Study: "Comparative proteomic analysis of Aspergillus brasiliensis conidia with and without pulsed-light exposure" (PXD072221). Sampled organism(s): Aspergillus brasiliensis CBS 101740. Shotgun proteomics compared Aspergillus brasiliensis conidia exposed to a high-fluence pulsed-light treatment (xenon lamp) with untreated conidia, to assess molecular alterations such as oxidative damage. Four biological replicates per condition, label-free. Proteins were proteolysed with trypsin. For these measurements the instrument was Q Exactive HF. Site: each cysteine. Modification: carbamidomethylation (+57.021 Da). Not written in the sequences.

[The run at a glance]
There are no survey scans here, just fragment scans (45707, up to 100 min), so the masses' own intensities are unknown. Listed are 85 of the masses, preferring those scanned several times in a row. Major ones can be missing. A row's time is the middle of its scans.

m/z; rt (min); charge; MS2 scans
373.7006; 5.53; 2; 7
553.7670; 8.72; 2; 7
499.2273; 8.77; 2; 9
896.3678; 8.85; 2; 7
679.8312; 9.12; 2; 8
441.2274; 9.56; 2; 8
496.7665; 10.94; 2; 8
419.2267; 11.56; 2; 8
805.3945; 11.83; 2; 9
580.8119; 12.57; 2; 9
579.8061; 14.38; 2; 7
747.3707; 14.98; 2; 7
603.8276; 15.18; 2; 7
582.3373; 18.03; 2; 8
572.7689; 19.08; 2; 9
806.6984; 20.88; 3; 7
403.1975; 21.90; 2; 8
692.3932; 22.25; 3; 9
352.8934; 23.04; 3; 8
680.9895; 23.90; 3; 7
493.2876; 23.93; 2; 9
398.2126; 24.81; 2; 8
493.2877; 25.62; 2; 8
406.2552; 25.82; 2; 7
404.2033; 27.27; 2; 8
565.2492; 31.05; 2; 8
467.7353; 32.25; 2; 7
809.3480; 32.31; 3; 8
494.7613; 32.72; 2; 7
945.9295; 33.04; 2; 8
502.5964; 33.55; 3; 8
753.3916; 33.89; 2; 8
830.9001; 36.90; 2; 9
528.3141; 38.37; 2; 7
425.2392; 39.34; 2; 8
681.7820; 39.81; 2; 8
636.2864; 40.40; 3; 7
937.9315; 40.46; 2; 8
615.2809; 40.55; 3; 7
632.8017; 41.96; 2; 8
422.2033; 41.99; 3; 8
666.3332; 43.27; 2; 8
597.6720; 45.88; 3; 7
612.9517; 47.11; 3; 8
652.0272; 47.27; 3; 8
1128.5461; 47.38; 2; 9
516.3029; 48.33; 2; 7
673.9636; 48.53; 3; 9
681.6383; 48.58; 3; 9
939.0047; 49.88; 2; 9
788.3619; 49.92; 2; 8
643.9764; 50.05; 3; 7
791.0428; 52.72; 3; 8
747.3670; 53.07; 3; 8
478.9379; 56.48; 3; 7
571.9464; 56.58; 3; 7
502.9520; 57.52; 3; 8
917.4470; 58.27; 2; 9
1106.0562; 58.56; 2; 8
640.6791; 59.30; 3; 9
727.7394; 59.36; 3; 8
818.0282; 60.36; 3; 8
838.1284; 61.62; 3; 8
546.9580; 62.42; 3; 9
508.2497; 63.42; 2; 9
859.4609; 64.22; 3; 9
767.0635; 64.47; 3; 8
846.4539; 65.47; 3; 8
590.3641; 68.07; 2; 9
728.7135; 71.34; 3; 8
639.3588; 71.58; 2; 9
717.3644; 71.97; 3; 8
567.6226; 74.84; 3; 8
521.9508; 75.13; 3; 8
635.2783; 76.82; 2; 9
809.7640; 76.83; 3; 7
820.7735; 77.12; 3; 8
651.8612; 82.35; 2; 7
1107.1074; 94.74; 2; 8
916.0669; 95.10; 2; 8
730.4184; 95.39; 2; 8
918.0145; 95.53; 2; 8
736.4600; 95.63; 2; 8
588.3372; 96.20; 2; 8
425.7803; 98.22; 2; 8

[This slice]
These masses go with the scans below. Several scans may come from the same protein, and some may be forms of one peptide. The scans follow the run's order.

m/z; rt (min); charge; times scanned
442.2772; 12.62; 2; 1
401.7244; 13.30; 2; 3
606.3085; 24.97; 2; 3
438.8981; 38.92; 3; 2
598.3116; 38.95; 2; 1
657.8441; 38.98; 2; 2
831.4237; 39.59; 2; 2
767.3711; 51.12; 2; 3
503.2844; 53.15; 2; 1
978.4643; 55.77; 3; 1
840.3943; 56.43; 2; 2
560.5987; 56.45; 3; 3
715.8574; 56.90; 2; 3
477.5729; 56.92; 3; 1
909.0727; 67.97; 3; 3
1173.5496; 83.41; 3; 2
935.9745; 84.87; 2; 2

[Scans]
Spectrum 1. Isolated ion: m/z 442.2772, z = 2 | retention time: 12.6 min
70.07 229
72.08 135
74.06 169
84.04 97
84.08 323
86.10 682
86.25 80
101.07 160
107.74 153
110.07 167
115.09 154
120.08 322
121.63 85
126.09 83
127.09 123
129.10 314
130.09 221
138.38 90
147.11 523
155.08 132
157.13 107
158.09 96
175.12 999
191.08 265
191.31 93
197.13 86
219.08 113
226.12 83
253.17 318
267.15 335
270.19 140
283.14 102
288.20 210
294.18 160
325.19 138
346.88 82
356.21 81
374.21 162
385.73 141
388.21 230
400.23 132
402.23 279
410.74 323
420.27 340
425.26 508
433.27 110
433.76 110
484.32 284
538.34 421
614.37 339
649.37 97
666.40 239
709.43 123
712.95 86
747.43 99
Peptide call: IRLTPQR
Confidence in the match: 75%
Protein: Catalase-peroxidase (katG, A0A1L9UU10), if the peptide is right
Fragment assignments: y1 175.12, immonium L/I 86.10, y5 614.37, b2-17 253.17, b4 484.32, immonium P 70.07, immonium T 74.06, immonium Q 101.07, y6^2 385.73, b2 270.19, y3 400.23, b6 709.43, precursor-17^2 433.76, precursor-18^2 433.27, immonium Q-17 84.04, y1-17 158.09

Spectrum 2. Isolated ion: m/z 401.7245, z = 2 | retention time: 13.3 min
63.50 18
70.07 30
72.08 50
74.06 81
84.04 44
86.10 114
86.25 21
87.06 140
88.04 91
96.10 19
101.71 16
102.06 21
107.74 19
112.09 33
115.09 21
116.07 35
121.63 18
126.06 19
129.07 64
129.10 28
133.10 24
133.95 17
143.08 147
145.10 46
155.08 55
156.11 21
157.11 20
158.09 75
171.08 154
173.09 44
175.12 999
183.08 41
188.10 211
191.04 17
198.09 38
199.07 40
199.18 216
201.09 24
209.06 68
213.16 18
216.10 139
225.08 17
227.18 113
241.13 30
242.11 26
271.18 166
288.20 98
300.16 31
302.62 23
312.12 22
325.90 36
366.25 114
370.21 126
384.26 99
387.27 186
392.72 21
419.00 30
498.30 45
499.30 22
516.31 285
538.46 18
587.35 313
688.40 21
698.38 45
Peptide call: NTAEVLR
Confidence in the match: 99%
Protein: Thioredoxin domain-containing protein (ASPBRDRAFT_44112, A0A1L9UHR9)
Fragment assignments: y1 175.12, y5 587.35, y4 516.31, a2 188.10, y3 387.27, y2-17 271.18, a1 87.06, b2 216.10, immonium L/I 86.10, y2 288.20, immonium T 74.06, y1-17 158.09, internal TA-18 155.08, immonium V 72.08, internal TA-28 145.10, y4-18 498.30, internal TA 173.09, immonium E-18 84.04, internal AE-18 183.08, b2-17 199.07, b2-18 198.09, immonium R-17 112.09, internal AEV 300.16, internal AE 201.09, immonium E 102.06, y6 688.40, precursor-18^2 392.72, y1-18 157.11, internal VL 213.16

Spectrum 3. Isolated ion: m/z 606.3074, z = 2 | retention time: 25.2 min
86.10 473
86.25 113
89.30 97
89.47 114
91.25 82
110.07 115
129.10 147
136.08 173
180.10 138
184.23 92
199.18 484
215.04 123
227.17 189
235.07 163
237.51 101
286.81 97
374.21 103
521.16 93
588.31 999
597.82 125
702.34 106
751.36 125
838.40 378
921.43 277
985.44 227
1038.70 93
Peptide call: LIM[Oxidation]SYPASTGR
Confidence in the match: 90%
Protein: Thioredoxin domain-containing protein (ASPBRDRAFT_44112, A0A1L9UHR9)
Fragment assignments: y6 588.31, a2 199.18, immonium L/I 86.10, y8 838.40, y9-64 921.43, y9 985.44, b2 227.17, immonium Y 136.08, internal M[Oxidation]S 235.07, y7 751.36, b3 374.21

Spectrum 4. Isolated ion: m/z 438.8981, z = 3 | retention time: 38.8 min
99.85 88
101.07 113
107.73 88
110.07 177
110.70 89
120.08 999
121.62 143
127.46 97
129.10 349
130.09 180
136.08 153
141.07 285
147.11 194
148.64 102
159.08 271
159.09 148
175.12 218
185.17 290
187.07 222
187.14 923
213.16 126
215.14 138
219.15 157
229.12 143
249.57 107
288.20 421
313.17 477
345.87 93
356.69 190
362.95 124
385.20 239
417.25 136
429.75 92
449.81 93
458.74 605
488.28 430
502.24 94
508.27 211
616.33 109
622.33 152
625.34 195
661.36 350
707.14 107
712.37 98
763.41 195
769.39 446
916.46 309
Peptide call: ADLVFGSHAELR
Confidence in the match: 99%
Protein: Catalase-peroxidase (katG, A0A1L9UU10)
Fragment assignments: immonium F 120.08, y8^2 458.74, y5^2 313.17, y7 769.39, y4 488.28, y2 288.20, y8 916.46, internal LV-28 185.17, a2 159.08, y7^2 385.20, b2 187.07, y1 175.12, y9^2 508.27, y5 625.34, y6^2 356.69, immonium H 110.07, y11^2 622.33, internal DL 229.12, y3 417.25, internal LV 213.16, y6 712.37

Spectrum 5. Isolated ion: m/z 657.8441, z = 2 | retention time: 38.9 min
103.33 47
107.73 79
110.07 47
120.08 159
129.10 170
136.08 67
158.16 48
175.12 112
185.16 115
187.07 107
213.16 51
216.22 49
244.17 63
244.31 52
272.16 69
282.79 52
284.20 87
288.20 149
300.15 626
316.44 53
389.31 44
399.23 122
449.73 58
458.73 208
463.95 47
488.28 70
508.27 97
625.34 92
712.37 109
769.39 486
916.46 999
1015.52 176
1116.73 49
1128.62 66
Same neutral mass as scan 4, at another charge and at about the same time. Shared peaks include that scan's y2, y4, y5, y6, y7, y8, y8^2 and y9^2.
Peptide call: ADLVFGSHAELR
Confidence in the match: 99%
Protein: Catalase-peroxidase (katG, A0A1L9UU10)
Fragment assignments: y8 916.46, b3 300.15, y7 769.39, y8^2 458.73, y9 1015.52, immonium F 120.08, y2 288.20, b4 399.23, internal LV-28 185.16, y1 175.12, y6 712.37, b2 187.07, y9^2 508.27, y5 625.34, y4 488.28, a3 272.16, y10 1128.62, b9^2 449.73, internal LV 213.16, immonium H 110.07

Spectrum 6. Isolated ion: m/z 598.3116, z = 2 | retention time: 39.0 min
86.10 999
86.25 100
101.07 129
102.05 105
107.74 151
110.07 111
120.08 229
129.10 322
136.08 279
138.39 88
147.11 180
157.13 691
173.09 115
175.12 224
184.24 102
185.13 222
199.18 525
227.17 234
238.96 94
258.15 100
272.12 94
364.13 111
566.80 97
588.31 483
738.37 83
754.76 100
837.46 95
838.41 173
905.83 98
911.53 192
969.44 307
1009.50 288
Against scan 3, the neutral mass is about 15.99 Da lighter. Recurring here: scan 3's b2, y6 and y8. Moved by the same mass: scan 3's y9 to 969.44.
Peptide call: LIMSYPASTGR
Confidence in the match: 90%
Protein: Thioredoxin domain-containing protein (ASPBRDRAFT_44112, A0A1L9UHR9)
Fragment assignments: immonium L/I 86.10, a2 199.18, y6 588.31, y9 969.44, immonium Y 136.08, b2 227.17, y1 175.12, y8 838.41

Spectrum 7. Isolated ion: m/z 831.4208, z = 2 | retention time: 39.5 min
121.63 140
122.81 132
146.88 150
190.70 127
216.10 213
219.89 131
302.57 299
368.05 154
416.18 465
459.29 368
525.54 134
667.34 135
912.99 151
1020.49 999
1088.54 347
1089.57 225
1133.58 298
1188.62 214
Peptide call: NTEAIIPDAYDPSKK
Confidence in the match: 90%
Protein: Catalase-peroxidase (katG, A0A1L9UU10)
Fragment assignments: y9 1020.49, b4 416.18, y4 459.29, y10 1133.58, b2 216.10

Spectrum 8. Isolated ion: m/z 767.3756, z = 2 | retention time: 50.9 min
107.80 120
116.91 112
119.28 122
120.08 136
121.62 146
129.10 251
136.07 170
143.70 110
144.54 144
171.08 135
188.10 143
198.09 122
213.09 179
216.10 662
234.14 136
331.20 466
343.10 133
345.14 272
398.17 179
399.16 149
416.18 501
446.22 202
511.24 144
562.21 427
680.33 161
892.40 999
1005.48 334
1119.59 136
Against scan 7, the neutral mass is about 128.09 Da lighter. Recurring here: that scan's b2 and b4. Shifted by that mass: that scan's y4 to 331.20 (y3 here), y9 to 892.40 (y8 here), y10 to 1005.48 (y9 here).
Peptide call: NTEAIIPDAYDPSK
Confidence in the match: 99%
Protein: Catalase-peroxidase (katG, A0A1L9UU10)
Fragment assignments: y8 892.40, b2 216.10, b4 416.18, y3 331.20, internal PDAYD 562.21, y9 1005.48, b3 345.14, y1-18 129.10, y4 446.22, internal PD 213.09, b4-18 398.17, immonium Y 136.07, y6 680.33, b4-17 399.16, a2 188.10, y2 234.14, b2-18 198.09

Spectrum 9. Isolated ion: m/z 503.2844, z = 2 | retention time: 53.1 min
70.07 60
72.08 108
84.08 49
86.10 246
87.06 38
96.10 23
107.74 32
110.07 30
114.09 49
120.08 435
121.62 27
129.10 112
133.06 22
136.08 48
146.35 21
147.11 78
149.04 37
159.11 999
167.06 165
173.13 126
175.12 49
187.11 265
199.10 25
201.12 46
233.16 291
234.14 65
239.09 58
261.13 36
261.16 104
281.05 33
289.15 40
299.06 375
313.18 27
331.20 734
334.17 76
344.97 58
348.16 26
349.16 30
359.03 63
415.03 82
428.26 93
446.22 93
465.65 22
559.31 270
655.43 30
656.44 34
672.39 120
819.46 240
Peptide call: SVFIIDPSK
Confidence in the match: 99%
Protein: Thioredoxin domain-containing protein (ASPBRDRAFT_44112, A0A1L9UHR9)
Fragment assignments: a2 159.11, y3 331.20, immonium F 120.08, internal FI-28 233.16, y5 559.31, b2 187.11, immonium L/I 86.10, y7 819.46, y6 672.39, y1-18 129.10, immonium V 72.08, internal FI 261.16, y4 446.22, y1 147.11, b3 334.17, y2 234.14, immonium P 70.07, immonium K-17 84.08, y3-18 313.18

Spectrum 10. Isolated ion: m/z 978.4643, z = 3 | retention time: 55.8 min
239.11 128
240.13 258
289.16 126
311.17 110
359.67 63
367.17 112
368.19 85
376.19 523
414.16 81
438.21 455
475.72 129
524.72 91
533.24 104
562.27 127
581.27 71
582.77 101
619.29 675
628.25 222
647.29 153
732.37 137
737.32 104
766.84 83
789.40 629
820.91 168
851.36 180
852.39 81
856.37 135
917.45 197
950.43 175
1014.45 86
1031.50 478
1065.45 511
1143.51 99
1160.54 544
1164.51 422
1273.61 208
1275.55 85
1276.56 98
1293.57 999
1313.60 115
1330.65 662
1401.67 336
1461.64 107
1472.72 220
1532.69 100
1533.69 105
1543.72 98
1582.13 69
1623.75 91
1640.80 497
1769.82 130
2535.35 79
Peptide call: THGAAPSDNVDVEPAAAGLENQGLGWSNR
Confidence in the match: 99%
Protein: Catalase-peroxidase (katG, A0A1L9UU10)
Fragment assignments: b13 1293.57, y5 619.29, y12 1330.65, y7 789.40, y10 1160.54, y3 376.19, b11 1065.45, y16 1640.80, y9 1031.50, b5 438.21, b12 1164.51, y13 1401.67, internal AAP 240.13, internal PSDNVD 628.25, y14 1472.72, y11 1273.61, y8 917.45, b9 851.36, b10 950.43, y16^2 820.91, b13^2 647.29, y6 732.37, b10^2 475.72, b2 239.11, y4 562.27, y2 289.16, y12-17 1313.60, b4 367.17, internal PAAA 311.17, b15 1461.64, b16+i 1533.69, b11^2 533.24, b8 737.32, b12^2 582.77, b16 1532.69, y10-17 1143.51, b13-18+i 1276.56, b11-17^2 524.72, internal PAAAG 368.19, b13-18 1275.55, b16^2 766.84, internal PSDN 414.16

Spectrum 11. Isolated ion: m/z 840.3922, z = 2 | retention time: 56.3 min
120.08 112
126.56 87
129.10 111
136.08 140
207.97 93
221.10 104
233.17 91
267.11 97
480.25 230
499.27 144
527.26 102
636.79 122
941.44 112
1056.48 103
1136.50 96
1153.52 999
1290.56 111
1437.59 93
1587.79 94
Peptide call: FLEHPDQFADAFSR
Confidence in the match: 90%
Protein: Catalase-peroxidase (katG, A0A1L9UU10)
Fragment assignments: y10 1153.52, y4 480.25, a4 499.27, y11-18^2 636.79, y8 941.44, immonium F 120.08, y9 1056.48, b4 527.26, internal EH 267.11, y10-17 1136.50, a2 233.17

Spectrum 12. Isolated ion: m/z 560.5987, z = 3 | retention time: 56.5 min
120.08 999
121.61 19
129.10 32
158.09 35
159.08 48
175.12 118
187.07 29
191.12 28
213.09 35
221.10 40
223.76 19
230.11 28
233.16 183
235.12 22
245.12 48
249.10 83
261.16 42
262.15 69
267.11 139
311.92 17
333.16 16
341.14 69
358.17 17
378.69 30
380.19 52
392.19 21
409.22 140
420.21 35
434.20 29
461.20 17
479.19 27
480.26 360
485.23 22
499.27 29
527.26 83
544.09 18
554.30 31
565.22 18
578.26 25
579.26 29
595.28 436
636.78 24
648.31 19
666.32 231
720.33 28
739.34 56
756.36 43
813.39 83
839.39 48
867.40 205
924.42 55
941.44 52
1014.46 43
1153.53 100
The same neutral mass as scan 11, at another charge and at about the same time. The peaks in common include that scan's b4, y4, y8 and y10.
Peptide call: FLEHPDQFADAFSR
Confidence in the match: 99%
Protein: Catalase-peroxidase (katG, A0A1L9UU10)
Fragment assignments: immonium F 120.08, y5 595.28, y4 480.26, y6 666.32, b7 867.40, a2 233.16, y3 409.22, internal EH 267.11, y1 175.12, y10 1153.53, y7 813.39, b4 527.26, internal EH-18 249.10, y2 262.15, internal PDQ 341.14, b6 739.34, y8-17 924.42, y8 941.44, internal LEH 380.19, y2-17 245.12, internal AD-28 159.08, b8 1014.46, b2 261.16, internal PD 213.09, y1-17 158.09, a4 499.27, internal AD 187.07, b7^2 434.20, y5-17 578.26, y11-18^2 636.78, internal HP 235.12, y3-17 392.19, y6-18 648.31

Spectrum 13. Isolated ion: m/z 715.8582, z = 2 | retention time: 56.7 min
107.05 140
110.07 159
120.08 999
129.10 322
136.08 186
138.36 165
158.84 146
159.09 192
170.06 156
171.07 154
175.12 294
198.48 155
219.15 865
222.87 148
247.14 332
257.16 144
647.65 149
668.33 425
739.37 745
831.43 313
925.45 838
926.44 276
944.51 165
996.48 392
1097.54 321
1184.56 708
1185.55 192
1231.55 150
Peptide call: FVSTAWASASTFR
Confidence in the match: 99%
Protein: Catalase-peroxidase (katG, A0A1L9UU10)
Fragment assignments: immonium F 120.08, a2 219.15, y8 925.45, y7 739.37, y11 1184.56, y6 668.33, y9 996.48, b2 247.14, y10 1097.54, y1 175.12, immonium W 159.09

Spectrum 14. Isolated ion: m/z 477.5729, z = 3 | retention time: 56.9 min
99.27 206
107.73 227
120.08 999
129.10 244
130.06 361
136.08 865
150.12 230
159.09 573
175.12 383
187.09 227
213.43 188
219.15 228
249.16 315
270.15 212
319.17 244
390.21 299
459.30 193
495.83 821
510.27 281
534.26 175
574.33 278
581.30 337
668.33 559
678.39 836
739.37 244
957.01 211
Same neutral mass as scan 13, at another charge and at about the same time. The peaks in common include that scan's y1, y6 and y7.
Peptide call: FVSTAWASASTFR
Confidence in the match: 90%
Protein: Catalase-peroxidase (katG, A0A1L9UU10)
Fragment assignments: immonium F 120.08, immonium W 159.09, y6 668.33, y1 175.12, y5 581.30, y4 510.27, y7 739.37, a2 219.15

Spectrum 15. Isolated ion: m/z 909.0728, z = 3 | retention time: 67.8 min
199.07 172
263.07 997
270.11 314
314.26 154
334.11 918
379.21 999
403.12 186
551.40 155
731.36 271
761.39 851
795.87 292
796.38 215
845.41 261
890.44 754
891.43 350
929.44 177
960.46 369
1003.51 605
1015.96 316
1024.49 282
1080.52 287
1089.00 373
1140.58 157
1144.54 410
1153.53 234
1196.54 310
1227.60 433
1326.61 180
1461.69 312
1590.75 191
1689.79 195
Peptide call: M[Oxidation]DASQEQTEVESFSHLEPVADGFR
Confidence in the match: 99%
Protein: Catalase-peroxidase (katG, A0A1L9UU10)
Fragment assignments: y3 379.21, b2 263.07, b3 334.11, y7 761.39, y8 890.44, y9 1003.51, y11 1227.60, y20-17^2 1144.54, y19^2 1089.00, y17^2 960.46, y18-17^2 1015.96, b3-64 270.11, y13 1461.69, y21^2 1196.54, y14^2 795.87, y19-17^2 1080.52, y18^2 1024.49, y13^2 731.36, y15^2 845.41, y15 1689.79, y14 1590.75, b4-18 403.12, b2-64 199.07, y10 1140.58

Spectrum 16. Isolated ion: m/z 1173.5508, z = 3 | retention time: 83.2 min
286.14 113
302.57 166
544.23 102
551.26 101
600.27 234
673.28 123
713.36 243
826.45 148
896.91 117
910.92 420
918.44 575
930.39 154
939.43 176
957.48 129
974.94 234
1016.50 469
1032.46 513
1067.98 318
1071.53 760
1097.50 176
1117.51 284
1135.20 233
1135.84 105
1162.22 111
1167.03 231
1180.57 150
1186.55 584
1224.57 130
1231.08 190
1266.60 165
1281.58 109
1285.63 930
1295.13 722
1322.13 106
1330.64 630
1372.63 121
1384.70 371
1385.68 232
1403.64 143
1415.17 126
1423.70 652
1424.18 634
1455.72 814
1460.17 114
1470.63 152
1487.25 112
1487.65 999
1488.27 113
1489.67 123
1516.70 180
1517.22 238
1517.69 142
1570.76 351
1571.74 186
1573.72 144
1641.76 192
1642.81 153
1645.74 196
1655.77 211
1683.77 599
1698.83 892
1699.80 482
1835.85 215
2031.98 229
Peptide call: unknown

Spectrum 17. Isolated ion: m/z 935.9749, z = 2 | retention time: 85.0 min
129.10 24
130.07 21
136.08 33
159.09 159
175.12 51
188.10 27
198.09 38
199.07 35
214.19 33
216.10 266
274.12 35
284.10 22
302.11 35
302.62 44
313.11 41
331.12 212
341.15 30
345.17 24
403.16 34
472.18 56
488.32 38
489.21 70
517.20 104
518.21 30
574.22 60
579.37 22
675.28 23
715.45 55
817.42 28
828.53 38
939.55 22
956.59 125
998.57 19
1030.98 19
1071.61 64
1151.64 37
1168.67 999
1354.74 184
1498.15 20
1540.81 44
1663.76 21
Peptide call: NTDWWPDQLNLSILR
Confidence in the match: 99%
Protein: Catalase-peroxidase (katG, A0A1L9UU10)
Fragment assignments: y10 1168.67, b2 216.10, b3 331.12, y11 1354.74, immonium W 159.09, y8 956.59, b4 517.20, a4 489.21, y9 1071.61, y6 715.45, y1 175.12, y12 1540.81, b3-18 313.11, b2-18 198.09, y4 488.32, y7 828.53, y10-17 1151.64, internal DW-28 274.12, internal DW 302.11, b2-17 199.07, internal TDW 403.16, internal PDQ 341.15, a2 188.10, y8-17 939.55

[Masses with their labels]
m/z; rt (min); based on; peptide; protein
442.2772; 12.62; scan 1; IRLTPQR (uncertain); katG, if the peptide is right
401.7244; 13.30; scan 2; NTAEVLR; Thioredoxin domain-containing protein (A0A1L9UHR9)
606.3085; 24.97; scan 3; LIM[Oxidation]SYPASTGR; Thioredoxin domain-containing protein (A0A1L9UHR9)
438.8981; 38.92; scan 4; ADLVFGSHAELR; katG
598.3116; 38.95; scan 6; LIMSYPASTGR; Thioredoxin domain-containing protein (A0A1L9UHR9)
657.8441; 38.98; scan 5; ADLVFGSHAELR; katG
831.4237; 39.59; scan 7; NTEAIIPDAYDPSKK; katG
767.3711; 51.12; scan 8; NTEAIIPDAYDPSK; katG
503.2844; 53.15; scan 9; SVFIIDPSK; Thioredoxin domain-containing protein (A0A1L9UHR9)
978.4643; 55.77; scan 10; THGAAPSDNVDVEPAAAGLENQGLGWSNR; katG
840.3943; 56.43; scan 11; FLEHPDQFADAFSR; katG
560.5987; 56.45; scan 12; FLEHPDQFADAFSR; katG
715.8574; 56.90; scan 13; FVSTAWASASTFR; katG
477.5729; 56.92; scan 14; FVSTAWASASTFR; katG
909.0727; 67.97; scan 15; M[Oxidation]DASQEQTEVESFSHLEPVADGFR; katG
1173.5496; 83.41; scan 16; no label; -
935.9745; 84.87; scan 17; NTDWWPDQLNLSILR; katG

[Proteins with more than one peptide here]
- Scans 2, 3, 6 and 9: 3 peptides of Thioredoxin domain-containing protein (ASPBRDRAFT_44112, A0A1L9UHR9). These scans cover residues 135-143 and 147-164 of its 222 residues.
- Scans 4, 5, 7, 8, 10, 11, 12, 13, 14, 15 and 17: 8 peptides of Catalase-peroxidase (katG, A0A1L9UU10). These scans cover residues 24-38, 288-316, 370-384, 409-422, 484-496, 584-607 and 707-718 of its 763 residues. Scan 1 may belong here too.